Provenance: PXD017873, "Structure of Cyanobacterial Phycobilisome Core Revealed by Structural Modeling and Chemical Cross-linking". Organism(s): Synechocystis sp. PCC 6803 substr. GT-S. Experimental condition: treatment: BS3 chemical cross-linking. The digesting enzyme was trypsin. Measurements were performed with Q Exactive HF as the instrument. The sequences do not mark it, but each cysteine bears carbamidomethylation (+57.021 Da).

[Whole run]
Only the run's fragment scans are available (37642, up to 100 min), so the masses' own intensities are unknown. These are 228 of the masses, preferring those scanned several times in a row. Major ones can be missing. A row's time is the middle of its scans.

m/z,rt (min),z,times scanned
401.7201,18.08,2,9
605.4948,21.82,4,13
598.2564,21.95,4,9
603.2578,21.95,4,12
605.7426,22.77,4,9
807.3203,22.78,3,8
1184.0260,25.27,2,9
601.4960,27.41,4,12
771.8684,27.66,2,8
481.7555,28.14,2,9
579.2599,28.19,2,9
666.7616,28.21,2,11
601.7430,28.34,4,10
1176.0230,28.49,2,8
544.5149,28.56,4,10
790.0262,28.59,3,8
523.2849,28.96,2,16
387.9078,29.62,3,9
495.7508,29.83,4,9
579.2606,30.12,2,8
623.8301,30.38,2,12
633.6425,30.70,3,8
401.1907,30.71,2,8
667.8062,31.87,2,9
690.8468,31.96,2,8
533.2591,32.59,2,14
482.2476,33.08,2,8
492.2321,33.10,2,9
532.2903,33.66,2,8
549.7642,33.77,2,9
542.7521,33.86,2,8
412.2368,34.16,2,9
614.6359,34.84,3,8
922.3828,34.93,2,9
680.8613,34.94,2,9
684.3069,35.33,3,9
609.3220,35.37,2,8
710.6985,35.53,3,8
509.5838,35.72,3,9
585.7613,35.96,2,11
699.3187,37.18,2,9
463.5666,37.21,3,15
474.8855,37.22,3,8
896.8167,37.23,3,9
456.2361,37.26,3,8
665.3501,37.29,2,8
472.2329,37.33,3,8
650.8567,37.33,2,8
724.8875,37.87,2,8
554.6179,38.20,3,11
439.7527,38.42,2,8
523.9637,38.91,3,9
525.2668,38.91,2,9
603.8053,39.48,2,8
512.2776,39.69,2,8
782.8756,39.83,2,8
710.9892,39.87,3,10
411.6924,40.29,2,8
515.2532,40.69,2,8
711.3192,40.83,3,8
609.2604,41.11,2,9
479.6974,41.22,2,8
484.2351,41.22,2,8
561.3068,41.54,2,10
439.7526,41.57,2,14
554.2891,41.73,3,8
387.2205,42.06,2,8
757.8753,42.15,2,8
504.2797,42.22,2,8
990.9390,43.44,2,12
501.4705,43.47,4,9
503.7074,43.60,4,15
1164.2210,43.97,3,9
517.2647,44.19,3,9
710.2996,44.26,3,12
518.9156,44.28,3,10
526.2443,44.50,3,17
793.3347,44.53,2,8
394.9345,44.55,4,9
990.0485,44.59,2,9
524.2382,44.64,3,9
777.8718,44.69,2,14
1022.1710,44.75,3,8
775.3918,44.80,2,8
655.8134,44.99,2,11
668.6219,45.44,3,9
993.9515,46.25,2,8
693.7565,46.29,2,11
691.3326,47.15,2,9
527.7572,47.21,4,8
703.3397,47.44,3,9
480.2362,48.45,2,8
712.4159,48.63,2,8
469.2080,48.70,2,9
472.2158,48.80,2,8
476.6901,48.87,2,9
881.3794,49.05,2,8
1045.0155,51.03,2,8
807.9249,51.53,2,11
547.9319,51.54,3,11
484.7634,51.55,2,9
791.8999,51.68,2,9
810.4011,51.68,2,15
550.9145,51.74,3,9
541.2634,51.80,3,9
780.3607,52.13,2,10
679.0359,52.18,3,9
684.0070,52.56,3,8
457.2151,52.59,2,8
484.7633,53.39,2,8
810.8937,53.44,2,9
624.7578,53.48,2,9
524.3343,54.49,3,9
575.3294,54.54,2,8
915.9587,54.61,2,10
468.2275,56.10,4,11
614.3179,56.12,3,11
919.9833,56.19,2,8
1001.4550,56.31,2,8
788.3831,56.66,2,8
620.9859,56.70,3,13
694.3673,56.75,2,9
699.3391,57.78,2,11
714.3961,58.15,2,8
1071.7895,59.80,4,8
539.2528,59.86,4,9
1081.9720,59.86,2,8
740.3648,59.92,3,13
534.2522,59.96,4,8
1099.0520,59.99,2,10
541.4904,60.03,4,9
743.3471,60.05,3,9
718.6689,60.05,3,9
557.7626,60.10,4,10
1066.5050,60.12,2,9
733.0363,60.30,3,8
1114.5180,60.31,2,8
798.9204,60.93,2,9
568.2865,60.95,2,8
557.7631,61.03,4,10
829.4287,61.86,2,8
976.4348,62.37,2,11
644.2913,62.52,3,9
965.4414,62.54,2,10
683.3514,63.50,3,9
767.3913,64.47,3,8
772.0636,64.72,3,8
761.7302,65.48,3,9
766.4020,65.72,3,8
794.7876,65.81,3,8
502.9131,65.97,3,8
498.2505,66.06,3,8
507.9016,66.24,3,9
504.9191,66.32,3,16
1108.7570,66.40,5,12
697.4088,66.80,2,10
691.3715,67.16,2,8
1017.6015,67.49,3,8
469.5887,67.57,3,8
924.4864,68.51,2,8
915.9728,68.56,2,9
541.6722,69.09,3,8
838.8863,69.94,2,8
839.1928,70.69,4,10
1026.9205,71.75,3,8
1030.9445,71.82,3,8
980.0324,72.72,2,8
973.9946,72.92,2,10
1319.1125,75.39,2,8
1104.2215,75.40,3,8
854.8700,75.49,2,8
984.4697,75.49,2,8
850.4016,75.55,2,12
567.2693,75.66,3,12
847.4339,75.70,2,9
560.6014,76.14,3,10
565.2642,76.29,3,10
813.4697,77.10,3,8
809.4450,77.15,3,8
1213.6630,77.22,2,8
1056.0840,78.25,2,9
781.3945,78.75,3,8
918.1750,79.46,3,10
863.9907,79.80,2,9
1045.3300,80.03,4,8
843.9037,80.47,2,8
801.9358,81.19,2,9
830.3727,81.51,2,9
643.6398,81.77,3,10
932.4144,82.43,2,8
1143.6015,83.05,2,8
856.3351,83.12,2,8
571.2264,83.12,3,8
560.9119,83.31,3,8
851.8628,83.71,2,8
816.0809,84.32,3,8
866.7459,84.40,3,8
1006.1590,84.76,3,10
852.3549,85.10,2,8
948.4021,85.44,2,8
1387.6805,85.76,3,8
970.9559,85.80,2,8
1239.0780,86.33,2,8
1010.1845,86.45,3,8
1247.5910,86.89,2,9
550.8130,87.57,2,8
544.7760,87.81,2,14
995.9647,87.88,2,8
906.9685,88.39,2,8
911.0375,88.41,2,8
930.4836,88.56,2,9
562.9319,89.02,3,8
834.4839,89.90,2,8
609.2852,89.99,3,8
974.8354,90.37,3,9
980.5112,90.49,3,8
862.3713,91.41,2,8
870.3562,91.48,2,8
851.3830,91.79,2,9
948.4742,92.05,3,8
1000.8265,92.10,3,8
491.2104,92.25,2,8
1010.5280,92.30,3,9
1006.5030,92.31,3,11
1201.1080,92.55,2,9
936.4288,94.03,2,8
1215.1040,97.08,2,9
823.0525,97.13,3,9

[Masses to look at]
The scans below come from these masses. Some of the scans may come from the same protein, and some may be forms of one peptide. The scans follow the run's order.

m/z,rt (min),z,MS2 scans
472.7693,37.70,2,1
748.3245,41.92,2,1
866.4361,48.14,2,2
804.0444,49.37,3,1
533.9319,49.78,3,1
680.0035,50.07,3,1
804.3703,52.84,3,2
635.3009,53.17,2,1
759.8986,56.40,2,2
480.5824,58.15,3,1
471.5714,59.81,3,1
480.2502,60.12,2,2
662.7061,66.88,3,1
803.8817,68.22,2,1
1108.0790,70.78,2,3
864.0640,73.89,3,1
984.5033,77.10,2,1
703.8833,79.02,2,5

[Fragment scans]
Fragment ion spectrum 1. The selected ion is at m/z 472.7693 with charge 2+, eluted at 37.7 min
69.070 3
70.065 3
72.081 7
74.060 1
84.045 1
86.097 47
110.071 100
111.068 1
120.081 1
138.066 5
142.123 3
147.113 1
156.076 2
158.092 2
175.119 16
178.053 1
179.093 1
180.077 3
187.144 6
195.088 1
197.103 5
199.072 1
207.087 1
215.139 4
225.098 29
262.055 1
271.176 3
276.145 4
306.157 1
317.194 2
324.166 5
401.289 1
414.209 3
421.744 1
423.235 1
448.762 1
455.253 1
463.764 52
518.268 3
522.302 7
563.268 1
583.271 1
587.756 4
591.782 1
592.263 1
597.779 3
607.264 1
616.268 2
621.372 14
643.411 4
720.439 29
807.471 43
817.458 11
Annotation: 110.071 is H immonium, 463.764 is precursor-H2O++, 86.097 is L/I immonium, 807.471 is y7, 720.439 is y6, 225.098 is b2, 175.119 is y1, 621.372 is y5, 522.302 is y4, 72.081 is V immonium, 197.103 is a2, 324.166 is b3, 271.176 is y2-NH3, 158.092 is y1-NH3, 120.081 is F immonium, 423.235 is b4, 207.087 is b2-H2O, 306.157 is b3-H2O
Best match: HSVVSFIR, very strong
Protein: 1,4-alpha-glucan branching enzyme GlgB (glgB, P52981)

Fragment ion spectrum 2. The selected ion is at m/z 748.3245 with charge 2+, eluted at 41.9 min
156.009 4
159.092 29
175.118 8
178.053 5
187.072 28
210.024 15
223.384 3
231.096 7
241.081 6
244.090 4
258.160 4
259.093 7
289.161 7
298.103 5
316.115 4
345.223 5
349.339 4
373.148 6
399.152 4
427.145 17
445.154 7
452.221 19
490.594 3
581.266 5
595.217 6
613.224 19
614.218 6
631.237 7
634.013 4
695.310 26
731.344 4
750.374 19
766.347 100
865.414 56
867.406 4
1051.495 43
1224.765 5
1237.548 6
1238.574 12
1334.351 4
Annotation: 766.347 is y7, 865.414 is y8, 1051.495 is y9, 159.092 is W immonium, 187.072 is internal-EG, 695.310 is y6, 452.221 is y4, 613.224 is b5-H2O, 427.145 is b4-H2O, 175.118 is y1, 289.161 is y3, 445.154 is b4, 259.093 is b2, 631.237 is b5, 231.096 is a2, 241.081 is b2-H2O, 373.148 is internal-GEW, 1237.548 is y11, 298.103 is b3-H2O, 581.266 is y5, 316.115 is b3, 244.090 is internal-NE
Best match: EEGEWVANEYGGR, very strong
Protein: 1,4-alpha-glucan branching enzyme GlgB (glgB, P52981)

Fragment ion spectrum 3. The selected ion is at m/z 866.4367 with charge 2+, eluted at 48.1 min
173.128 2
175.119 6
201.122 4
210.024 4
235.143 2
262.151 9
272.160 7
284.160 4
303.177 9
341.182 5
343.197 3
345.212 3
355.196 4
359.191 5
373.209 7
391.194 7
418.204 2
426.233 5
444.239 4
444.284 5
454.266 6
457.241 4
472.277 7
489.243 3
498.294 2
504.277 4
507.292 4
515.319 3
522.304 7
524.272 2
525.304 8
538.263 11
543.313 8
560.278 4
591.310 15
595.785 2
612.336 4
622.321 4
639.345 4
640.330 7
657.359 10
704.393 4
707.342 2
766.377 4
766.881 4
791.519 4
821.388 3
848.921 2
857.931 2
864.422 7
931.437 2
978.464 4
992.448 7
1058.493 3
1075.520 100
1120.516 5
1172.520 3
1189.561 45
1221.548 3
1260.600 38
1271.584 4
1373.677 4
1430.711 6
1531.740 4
Annotation: 1075.520 is y9, 1189.561 is y10, 1260.600 is y11, 591.310 is y5, 538.263 is y9++, 657.359 is b7, 262.151 is y2, 525.304 is b6-H2O, 543.313 is b6, 373.209 is internal-TTGL, 864.422 is y7, 472.277 is b5, 391.194 is y3, 640.330 is b7-NH3, 272.160 is internal-TGL, 454.266 is b5-H2O, 1430.711 is y13, 175.119 is y1, 341.182 is b4-H2O, 444.284 is a5, 359.191 is b4, 978.464 is y8, 201.122 is b2, 504.277 is y4, 1373.677 is y12, 766.881 is y14++ iso1, 704.393 is y6, 639.345 is b7-H2O, 1531.740 is y14, 766.377 is y14++, 284.160 is b3-H2O, 1058.493 is y9-NH3, 343.197 is internal-TGLA, 515.319 is a6, 857.931 is precursor-NH3++, 173.128 is a2, 707.342 is y13-NH3++
Best match: VTTGLANPNCISLESR, very strong
Protein: Arabinofuranosidase (abfB, Q55841)

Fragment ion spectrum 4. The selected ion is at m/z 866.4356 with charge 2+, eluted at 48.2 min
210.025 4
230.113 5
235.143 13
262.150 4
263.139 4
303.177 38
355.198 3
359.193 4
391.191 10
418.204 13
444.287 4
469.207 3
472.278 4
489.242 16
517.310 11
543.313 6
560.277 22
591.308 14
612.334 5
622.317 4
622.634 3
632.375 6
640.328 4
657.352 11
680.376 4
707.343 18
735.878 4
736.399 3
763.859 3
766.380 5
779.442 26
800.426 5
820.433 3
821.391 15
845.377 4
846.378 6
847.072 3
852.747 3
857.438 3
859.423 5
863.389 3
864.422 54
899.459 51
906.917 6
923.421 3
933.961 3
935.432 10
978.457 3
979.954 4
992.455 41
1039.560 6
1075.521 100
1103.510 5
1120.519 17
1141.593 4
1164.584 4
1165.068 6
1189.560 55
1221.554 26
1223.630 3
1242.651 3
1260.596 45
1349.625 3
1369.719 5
Same precursor as scan 3 and at about the same time. Shared peaks include that scan's y3, y5, y7, y8, y9, y10, y11 and y14++.
Annotation: 1075.521 is y9, 1189.560 is y10, 864.422 is y7, 1260.596 is y11, 707.343 is y13-NH3++, 591.308 is y5, 657.352 is b7, 391.191 is y3, 543.313 is b6, 766.380 is y14++, 262.150 is y2, 640.328 is b7-NH3, 359.193 is b4, 472.278 is b5, 857.438 is precursor-H2O++, 978.457 is y8, 736.399 is b8-H2O
Best match: VTTGLANPNCISLESR, very strong
Protein: Arabinofuranosidase (abfB, Q55841)

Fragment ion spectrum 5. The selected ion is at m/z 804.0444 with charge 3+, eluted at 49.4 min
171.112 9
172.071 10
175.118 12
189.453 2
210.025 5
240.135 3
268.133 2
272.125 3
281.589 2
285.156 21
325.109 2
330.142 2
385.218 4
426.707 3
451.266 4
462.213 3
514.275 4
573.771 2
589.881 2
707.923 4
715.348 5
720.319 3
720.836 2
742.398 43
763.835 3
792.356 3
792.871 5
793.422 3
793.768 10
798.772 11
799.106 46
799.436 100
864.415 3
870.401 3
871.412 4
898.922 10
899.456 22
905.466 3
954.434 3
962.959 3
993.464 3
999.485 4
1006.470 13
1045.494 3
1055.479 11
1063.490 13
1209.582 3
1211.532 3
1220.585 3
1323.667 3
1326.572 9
Annotation: 742.398 is y6, 285.156 is b3, 1006.470 is y18++, 1063.490 is y19++, 175.118 is y1, 898.922 is y16++, 172.071 is b2, 451.266 is y3, 792.356 is y13++, 1220.585 is y10, 962.959 is y17++, 905.466 is y7, 954.434 is y17-NH3++, 870.401 is y15++, 268.133 is b3-NH3, 330.142 is internal-NSQ
Best match: NGLNSQGGVSFESNNYPGHYIR, very strong
Protein: Arabinofuranosidase (abfB, Q55841)

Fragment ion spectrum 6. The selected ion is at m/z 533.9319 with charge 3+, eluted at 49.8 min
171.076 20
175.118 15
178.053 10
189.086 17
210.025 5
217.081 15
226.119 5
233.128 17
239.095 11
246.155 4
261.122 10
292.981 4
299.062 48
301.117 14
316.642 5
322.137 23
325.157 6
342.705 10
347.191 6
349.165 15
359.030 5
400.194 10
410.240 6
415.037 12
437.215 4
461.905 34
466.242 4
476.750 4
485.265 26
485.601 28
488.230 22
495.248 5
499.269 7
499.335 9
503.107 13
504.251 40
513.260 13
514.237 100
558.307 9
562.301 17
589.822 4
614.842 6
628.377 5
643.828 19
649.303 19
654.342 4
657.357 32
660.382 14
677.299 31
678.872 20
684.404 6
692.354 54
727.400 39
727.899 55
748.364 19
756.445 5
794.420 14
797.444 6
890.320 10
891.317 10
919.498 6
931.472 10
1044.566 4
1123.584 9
Annotation: 692.354 is y11++, 461.905 is y11+++, 643.828 is y10++, 189.086 is a2, 562.301 is y9++, 217.081 is b2, 1123.584 is y9, 499.335 is y4, 919.498 is y7, 628.377 is y5
Best match: TDPYGFYQEVRPK, very strong
Protein: 1,4-alpha-glucan branching enzyme GlgB (glgB, P52981)
Further peaks fit a co-eluting peptide: RDQNYPGAIAIHHPNVAEK, charge 4, m/z 533.28; its peaks: 347.191 is y3, 400.194 is b3, 514.237 is b4, 657.357 is y6, 677.299 is b5, 794.420 is y7, 931.472 is y8

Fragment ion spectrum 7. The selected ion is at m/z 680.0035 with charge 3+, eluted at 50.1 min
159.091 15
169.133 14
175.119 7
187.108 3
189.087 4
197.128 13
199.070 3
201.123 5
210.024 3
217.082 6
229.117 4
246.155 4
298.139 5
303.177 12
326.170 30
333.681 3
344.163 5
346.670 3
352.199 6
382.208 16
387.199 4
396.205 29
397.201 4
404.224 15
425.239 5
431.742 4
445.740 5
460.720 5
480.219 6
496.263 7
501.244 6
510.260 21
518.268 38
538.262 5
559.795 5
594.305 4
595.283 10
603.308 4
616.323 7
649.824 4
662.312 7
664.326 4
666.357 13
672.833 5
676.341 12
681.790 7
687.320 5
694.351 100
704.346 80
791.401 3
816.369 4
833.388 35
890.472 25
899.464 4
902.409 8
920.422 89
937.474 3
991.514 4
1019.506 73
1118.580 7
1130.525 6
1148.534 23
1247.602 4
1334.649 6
Annotation: 694.351 is b7, 920.422 is y8, 704.346 is y6, 1019.506 is b10, 518.268 is y5, 833.388 is y7, 326.170 is internal-PVE, 396.205 is b8++, 890.472 is b9, 1148.534 is y10, 510.260 is b10++, 404.224 is y4, 159.091 is W immonium, 666.357 is a7, 197.128 is b2-H2O, 303.177 is y3, 676.341 is b7-H2O, 595.283 is b6, 902.409 is y8-H2O, 175.119 is y1, 1118.580 is b11, 217.082 is internal-SE, 1130.525 is y10-H2O, 501.244 is y5-NH3, 1334.649 is b13, 352.199 is b3, 201.123 is internal-VE-CO, 672.833 is y12++, 445.740 is b9++, 344.163 is y6-NH3++, 559.795 is b11++, 687.320 is y6-NH3, 538.262 is b5, 425.239 is internal-VPVE, 189.087 is internal-SE-CO, 603.308 is b12++, 246.155 is y2, 387.199 is y4-NH3, 816.369 is y7-NH3, 229.117 is internal-VE, 1247.602 is y11, 594.305 is b12-H2O++, 991.514 is a10, 187.108 is internal-VS, 199.070 is internal-SE-H2O, 791.401 is b8
Best match: TLHGEGVPVEVSEWNTGAR, very strong
Protein: 1,4-alpha-glucan branching enzyme GlgB (glgB, P52981)

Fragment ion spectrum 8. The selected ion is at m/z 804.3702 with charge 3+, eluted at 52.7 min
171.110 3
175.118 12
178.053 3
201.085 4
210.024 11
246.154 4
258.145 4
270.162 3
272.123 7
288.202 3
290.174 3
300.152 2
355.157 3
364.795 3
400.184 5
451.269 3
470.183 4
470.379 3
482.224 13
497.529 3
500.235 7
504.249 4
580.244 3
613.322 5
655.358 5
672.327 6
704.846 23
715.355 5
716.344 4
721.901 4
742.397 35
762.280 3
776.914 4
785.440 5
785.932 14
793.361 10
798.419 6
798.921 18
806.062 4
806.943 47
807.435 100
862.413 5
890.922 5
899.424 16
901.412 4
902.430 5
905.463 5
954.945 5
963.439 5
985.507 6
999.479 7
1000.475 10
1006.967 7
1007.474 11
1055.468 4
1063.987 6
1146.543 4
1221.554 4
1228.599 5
Relative to scan 5, the neutral mass is about 0.98 Da heavier. The peaks in common include scan 5's y1, y3, y6 and y7. Shifted by that mass, divided by the ion's charge: scan 5's y10 to 1221.554, y16++ to 899.424, y17++ to 963.439, y18++ to 1006.967, y19++ to 1063.987.
Annotation: 742.397 is y6, 899.424 is y16++, 175.118 is y1, 1007.474 is y18++ iso1, 1006.967 is y18++, 1063.987 is y19++, 963.439 is y17++, 905.463 is y7, 954.945 is y17-NH3++, 1055.468 is y19-NH3++, 1221.554 is y10, 451.269 is y3, 288.202 is y2
Best match: NGLNSQGGVSFESNN(deam)YPGHYIR, weak; alternatively NGLNSQGGVSFESN(deam)NYPGHYIR, very weak
Protein: Arabinofuranosidase (abfB, Q55841)

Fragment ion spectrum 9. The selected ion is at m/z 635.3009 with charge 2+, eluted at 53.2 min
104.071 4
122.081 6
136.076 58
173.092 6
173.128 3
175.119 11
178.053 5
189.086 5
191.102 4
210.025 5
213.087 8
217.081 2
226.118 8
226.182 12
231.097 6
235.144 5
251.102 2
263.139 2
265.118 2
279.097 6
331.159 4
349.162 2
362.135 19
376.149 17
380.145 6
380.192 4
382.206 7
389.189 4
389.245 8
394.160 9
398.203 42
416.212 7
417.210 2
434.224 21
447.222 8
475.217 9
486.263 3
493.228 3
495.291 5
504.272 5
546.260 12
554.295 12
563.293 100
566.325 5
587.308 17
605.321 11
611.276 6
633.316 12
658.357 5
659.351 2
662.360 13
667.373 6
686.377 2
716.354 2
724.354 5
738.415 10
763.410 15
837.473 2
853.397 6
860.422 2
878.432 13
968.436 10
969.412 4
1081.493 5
Annotation: 175.119 is y1, 968.436 is y8, 611.276 is y5, 853.397 is y7, 189.086 is b2, 724.354 is y6
Best match: TSLDELDSSFR, strong
Protein: Arabinofuranosidase (abfB, Q55841)

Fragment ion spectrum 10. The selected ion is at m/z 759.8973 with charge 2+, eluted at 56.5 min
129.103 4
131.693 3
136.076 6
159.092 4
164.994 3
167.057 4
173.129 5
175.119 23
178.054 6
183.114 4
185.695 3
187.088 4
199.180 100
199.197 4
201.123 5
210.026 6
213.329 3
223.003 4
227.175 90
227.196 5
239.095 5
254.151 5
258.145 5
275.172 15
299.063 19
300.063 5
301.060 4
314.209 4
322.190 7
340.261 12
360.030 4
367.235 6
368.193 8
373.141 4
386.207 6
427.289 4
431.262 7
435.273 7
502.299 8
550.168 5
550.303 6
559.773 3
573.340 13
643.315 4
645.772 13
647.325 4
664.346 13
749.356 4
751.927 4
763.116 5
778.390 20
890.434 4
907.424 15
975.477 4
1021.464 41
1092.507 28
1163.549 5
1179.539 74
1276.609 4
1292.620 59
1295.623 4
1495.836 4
Annotation: 199.180 is a2, 227.175 is b2, 1179.539 is y10, 1292.620 is y11, 1021.464 is y8, 1092.507 is y9, 175.119 is y1, 778.390 is y6, 907.424 is y7, 664.346 is y5, 340.261 is b3, 435.273 is y3, 322.190 is y2, 550.303 is y4, 173.129 is internal-LS-CO, 201.123 is internal-LS, 314.209 is internal-ILS, 427.289 is b4, 647.325 is y5-NH3, 183.114 is internal-LS-H2O
Best match: IILSANENNDLFR, very strong
Protein: Arabinofuranosidase (abfB, Q55841)

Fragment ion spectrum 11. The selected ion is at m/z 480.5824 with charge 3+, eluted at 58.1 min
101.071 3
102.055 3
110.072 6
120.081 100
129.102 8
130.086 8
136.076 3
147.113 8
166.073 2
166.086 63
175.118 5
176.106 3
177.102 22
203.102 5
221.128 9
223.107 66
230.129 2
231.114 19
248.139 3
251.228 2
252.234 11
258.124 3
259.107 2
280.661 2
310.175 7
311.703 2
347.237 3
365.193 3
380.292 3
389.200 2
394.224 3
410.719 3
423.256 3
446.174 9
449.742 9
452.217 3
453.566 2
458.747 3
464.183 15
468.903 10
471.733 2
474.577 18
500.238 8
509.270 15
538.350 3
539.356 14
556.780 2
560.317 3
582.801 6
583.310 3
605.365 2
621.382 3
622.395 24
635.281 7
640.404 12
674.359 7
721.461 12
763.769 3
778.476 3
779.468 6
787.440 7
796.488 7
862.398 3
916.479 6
Annotation: 120.081 is F immonium, 474.577 is precursor-H2O+++, 509.270 is y8++, 449.742 is y7-H2O++, 500.238 is b8-H2O++, 129.102 is y1-H2O, 130.086 is y1-NH3, 147.113 is y1, 310.175 is y2, 674.359 is y5, 787.440 is y6, 635.281 is b5-H2O, 582.801 is y9++, 916.479 is y7, 110.072 is H immonium, 560.317 is y4, 365.193 is internal-LNH, 248.139 is a2, 136.076 is Y immonium, 258.124 is b2-H2O, 862.398 is b7-H2O, 423.256 is y3, 394.224 is y6++, 458.747 is y7++, 102.055 is E immonium, 101.071 is a1, 259.107 is b2-NH3, 556.780 is b9-H2O++, 280.661 is y4++
Best match: QFFTELNHLYK, very strong
Protein: 1,4-alpha-glucan branching enzyme GlgB (glgB, P52981)

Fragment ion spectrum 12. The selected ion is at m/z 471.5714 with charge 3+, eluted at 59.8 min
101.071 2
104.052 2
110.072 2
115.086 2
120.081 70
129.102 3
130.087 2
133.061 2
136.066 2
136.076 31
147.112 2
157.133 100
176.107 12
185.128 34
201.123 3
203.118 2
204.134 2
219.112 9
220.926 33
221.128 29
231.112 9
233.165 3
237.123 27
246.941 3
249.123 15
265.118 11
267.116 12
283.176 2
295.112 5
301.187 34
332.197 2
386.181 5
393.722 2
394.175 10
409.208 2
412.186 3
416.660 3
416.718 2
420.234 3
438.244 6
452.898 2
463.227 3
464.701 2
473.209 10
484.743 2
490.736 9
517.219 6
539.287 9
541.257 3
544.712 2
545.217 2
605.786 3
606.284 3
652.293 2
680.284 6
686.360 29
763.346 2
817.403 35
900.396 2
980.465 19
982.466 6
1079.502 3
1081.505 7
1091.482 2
Annotation: 157.133 is a2, 120.081 is F immonium, 817.403 is y7, 301.187 is y3, 185.128 is b2, 136.076 is Y immonium, 686.360 is y6, 221.128 is internal-FT-CO, 237.123 is internal-TY-CO, 980.465 is y8, 249.123 is internal-FT, 267.116 is internal-YM-CO, 265.118 is internal-TY, 394.175 is internal-FTY-H2O, 231.112 is internal-FT-H2O, 539.287 is y5, 490.736 is y8++, 1081.505 is y9, 517.219 is internal-MFTH, 438.244 is y4, 386.181 is internal-FTH, 295.112 is internal-YM, 129.102 is y1-H2O, 420.234 is y4-H2O, 412.186 is internal-FTY, 541.257 is y9++, 606.284 is y10-NH3++, 605.786 is y10-H2O++, 332.197 is b3, 147.112 is y1, 110.072 is H immonium, 409.208 is y7++, 283.176 is y3-H2O, 204.134 is y2, 104.052 is M immonium, 130.087 is y1-NH3
Best match: ALFTYMFTHPGK, very strong
Protein: 1,4-alpha-glucan branching enzyme GlgB (glgB, P52981)

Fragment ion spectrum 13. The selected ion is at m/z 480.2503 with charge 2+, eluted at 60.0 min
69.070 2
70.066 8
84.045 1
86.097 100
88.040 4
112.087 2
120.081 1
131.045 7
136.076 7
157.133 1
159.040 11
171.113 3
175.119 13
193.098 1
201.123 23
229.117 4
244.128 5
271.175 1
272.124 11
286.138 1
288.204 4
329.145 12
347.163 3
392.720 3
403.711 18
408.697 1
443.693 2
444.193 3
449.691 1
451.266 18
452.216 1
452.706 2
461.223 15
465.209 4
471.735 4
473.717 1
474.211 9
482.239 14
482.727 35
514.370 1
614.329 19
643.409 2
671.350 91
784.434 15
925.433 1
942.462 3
Annotation: nothing assigned
Best match: no confident match

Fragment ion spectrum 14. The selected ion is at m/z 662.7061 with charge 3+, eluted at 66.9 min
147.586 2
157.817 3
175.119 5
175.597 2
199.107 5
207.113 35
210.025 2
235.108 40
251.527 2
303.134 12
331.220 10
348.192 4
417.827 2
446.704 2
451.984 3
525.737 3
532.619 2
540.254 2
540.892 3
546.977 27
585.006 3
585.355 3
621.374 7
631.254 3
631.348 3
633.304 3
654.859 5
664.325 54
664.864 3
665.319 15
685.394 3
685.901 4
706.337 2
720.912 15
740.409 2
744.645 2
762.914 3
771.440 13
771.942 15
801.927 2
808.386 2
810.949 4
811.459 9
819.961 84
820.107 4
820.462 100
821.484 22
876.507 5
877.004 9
Annotation: 820.462 is y15++ iso1, 819.961 is y15++, 235.108 is b2, 207.113 is a2, 546.977 is y15+++, 771.942 is y14++ iso1, 720.912 is y13++, 771.440 is y14++, 331.220 is y2, 877.004 is y16++ iso1, 175.119 is y1, 199.107 is internal-PT, 876.507 is y16++, 685.901 is y12++ iso1, 348.192 is b3, 810.949 is y15-H2O++, 685.394 is y12++, 585.355 is y10++, 740.409 is y6-NH3
Best match: AYLPTAEAVTVLLPTDRR, strong
Protein: 1,4-alpha-glucan branching enzyme GlgB (glgB, P52981)

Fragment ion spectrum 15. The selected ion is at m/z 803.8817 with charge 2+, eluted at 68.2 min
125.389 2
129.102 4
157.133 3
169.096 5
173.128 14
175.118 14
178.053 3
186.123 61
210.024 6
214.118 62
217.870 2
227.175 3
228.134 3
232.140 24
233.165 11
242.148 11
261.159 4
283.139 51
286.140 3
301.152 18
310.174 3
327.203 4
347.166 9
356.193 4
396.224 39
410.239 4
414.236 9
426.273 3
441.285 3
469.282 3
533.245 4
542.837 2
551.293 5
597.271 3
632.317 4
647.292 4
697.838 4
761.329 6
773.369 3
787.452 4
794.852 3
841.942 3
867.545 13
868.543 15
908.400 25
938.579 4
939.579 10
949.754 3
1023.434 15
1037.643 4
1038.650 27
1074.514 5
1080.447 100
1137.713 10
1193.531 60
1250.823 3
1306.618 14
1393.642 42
Annotation: 1080.447 is y9, 214.118 is b2, 186.123 is a2, 1193.531 is y10, 283.139 is b3-H2O, 1393.642 is y12, 396.224 is b4-H2O, 908.400 is y7, 232.140 is y2, 301.152 is b3, 1023.434 is y8, 1306.618 is y11, 175.118 is y1, 347.166 is y3, 414.236 is b4, 761.329 is y6, 1074.514 is b10, 647.292 is y5, 533.245 is y4, 597.271 is y10++, 227.175 is internal-IL, 286.140 is internal-LGD
Best match: NVSILGDFNNWDGR, very strong
Protein: 1,4-alpha-glucan branching enzyme GlgB (glgB, P52981)
Further peaks fit a co-eluting peptide: LQNLVVAPVGINVLR, charge 2, m/z 803.00; its peaks: 242.148 is b2, 356.193 is b3, 867.545 is y8, 938.579 is y9, 1037.643 is y10

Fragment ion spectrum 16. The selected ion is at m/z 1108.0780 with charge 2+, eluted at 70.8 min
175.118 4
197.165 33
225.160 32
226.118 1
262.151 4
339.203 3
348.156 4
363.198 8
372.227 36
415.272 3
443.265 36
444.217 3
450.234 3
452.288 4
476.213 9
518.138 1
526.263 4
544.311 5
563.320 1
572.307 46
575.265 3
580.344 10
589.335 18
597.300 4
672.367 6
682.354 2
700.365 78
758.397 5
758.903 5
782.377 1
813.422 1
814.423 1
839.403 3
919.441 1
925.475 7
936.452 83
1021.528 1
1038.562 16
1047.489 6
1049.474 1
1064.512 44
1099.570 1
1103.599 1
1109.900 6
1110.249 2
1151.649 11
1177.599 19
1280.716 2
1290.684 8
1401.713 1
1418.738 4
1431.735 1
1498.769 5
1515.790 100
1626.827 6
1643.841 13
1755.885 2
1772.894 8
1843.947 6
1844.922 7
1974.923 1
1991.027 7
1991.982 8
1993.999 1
Annotation: nothing assigned
Best match: unassigned

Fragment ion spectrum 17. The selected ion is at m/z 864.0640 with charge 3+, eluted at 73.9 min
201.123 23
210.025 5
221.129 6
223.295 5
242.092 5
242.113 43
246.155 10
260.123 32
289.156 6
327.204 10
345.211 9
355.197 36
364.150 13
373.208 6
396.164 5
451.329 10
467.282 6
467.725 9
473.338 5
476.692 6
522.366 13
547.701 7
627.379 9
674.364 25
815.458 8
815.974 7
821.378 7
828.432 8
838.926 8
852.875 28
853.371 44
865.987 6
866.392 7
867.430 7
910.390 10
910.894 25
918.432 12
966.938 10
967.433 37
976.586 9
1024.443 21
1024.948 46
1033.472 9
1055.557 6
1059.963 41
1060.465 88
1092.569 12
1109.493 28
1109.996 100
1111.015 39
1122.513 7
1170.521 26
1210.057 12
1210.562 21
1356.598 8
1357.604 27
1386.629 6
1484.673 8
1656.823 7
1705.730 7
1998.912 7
Annotation: 1060.465 is y17++ iso1, 1024.948 is y16++ iso1, 853.371 is y13++ iso1, 242.113 is b3-H2O, 1059.963 is y17++, 355.197 is b4-H2O, 260.123 is b3, 1109.493 is y18++, 852.875 is y13++, 1170.521 is y9, 674.364 is y5, 1024.443 is y16++, 918.432 is y7, 966.938 is y15++, 246.155 is y2, 910.390 is y14++, 345.211 is a4, 1356.598 is y10, 373.208 is b4
Best match: TASIVADLDGYQWHDEDWLEAR, very strong
Protein: 1,4-alpha-glucan branching enzyme GlgB (glgB, P52981)

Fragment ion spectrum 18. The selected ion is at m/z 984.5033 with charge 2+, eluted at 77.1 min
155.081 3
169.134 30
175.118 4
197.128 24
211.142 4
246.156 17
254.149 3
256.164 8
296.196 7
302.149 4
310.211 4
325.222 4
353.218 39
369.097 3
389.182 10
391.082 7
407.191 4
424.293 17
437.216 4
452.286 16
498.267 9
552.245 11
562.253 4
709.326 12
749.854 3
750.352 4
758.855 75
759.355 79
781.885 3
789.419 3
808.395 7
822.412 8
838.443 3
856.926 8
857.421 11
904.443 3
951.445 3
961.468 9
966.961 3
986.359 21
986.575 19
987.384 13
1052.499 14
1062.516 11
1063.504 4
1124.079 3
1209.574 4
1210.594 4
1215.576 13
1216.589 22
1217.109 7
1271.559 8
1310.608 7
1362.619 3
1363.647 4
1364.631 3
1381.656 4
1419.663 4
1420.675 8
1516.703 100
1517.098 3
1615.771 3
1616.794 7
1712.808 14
Annotation: 1516.703 is y13, 759.355 is y13++ iso1, 758.855 is y13++, 353.218 is b4, 169.134 is internal-VP-CO, 197.128 is internal-VP, 246.156 is y2, 424.293 is a5, 452.286 is b5, 1712.808 is y15, 1052.499 is y9, 1215.576 is y10, 709.326 is y6, 857.421 is y15++ iso1, 498.267 is internal-PVPGF, 822.412 is y7, 856.926 is y15++, 256.164 is b3, 808.395 is y14++, 296.196 is internal-VPV, 302.149 is internal-PGF, 750.352 is y13-NH3++, 1419.663 is y12, 175.118 is y1, 562.253 is y5, 325.222 is a4, 1362.619 is y11, 155.081 is internal-PG, 951.445 is y8, 254.149 is internal-GVP, 749.854 is y13-H2O++, 1615.771 is y14
Best match: VGVPVPGFYTELFNSDAR, strong
Protein: 1,4-alpha-glucan branching enzyme GlgB (glgB, P52981)

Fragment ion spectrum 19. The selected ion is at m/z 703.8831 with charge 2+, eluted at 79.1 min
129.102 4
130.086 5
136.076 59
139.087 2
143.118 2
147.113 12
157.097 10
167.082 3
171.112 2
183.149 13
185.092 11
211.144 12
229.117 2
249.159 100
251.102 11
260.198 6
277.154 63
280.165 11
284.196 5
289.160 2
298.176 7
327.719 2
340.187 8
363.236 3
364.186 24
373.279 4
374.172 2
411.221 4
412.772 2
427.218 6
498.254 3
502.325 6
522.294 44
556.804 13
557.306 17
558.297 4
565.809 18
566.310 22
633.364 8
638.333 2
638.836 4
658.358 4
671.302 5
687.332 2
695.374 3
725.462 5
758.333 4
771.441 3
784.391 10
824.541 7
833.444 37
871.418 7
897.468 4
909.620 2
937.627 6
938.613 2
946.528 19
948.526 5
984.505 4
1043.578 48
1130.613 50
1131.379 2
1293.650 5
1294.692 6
Annotation: 249.159 is a2, 277.154 is b2, 136.076 is Y immonium, 1130.613 is y10, 1043.578 is y9, 522.294 is y9++, 833.444 is y7, 364.186 is b3, 566.310 is y10++ iso1, 946.528 is y8, 565.809 is y10++, 557.306 is y10-H2O++ iso1, 183.149 is internal-PL-CO, 556.804 is y10-H2O++, 147.113 is y1, 211.144 is internal-PL, 280.165 is internal-SPL-H2O, 251.102 is internal-YS, 185.092 is internal-SP, 157.097 is internal-SP-CO, 340.187 is internal-PLE, 633.364 is y5, 298.176 is internal-SPL, 502.325 is y4, 260.198 is y2, 427.218 is internal-SPLE, 671.302 is internal-PLEAME, 130.086 is y1-NH3, 373.279 is y3, 129.102 is y1-H2O, 411.221 is internal-PLEA, 695.374 is precursor-NH3++, 167.082 is internal-SP-H2O, 638.333 is y11-H2O++, 374.172 is internal-MEL
Best match: LYSPLEAMELLK, very strong
Protein: Large ribosomal subunit protein uL1 (rplA, P36236)

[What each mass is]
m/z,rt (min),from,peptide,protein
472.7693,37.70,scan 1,HSVVSFIR,glgB
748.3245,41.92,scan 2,EEGEWVANEYGGR,glgB
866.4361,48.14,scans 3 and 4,VTTGLANPNCISLESR,abfB
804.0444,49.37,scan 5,NGLNSQGGVSFESNNYPGHYIR,abfB
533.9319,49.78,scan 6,TDPYGFYQEVRPK,glgB
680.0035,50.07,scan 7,TLHGEGVPVEVSEWNTGAR,glgB
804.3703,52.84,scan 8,NGLNSQGGVSFESNN(deam)YPGHYIR (site uncertain),abfB
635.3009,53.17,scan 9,TSLDELDSSFR,abfB
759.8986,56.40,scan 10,IILSANENNDLFR,abfB
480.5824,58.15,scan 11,QFFTELNHLYK,glgB
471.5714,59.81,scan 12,ALFTYMFTHPGK,glgB
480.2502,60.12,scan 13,unassigned,-
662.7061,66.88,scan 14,AYLPTAEAVTVLLPTDRR,glgB
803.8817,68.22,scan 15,NVSILGDFNNWDGR,glgB
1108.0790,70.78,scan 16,unassigned,-
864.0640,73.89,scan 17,TASIVADLDGYQWHDEDWLEAR,glgB
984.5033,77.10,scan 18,VGVPVPGFYTELFNSDAR,glgB
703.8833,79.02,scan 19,LYSPLEAMELLK,rplA

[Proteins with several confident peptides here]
- Scans 1, 2, 6, 7, 11, 12, 14, 15, 17 and 18: 10 peptides of 1,4-alpha-glucan branching enzyme GlgB (glgB, P52981). These scans cover residues 43-60, 153-166, 206-240, 271-289, 446-458, 580-591, 627-637, 662-669 and 694-711 of its 770 residues.
- Scans 3, 4, 5, 8, 9 and 10: 4 peptides of Arabinofuranosidase (abfB, Q55841). These scans cover residues 63-89, 103-115 and 124-145 of its 177 residues.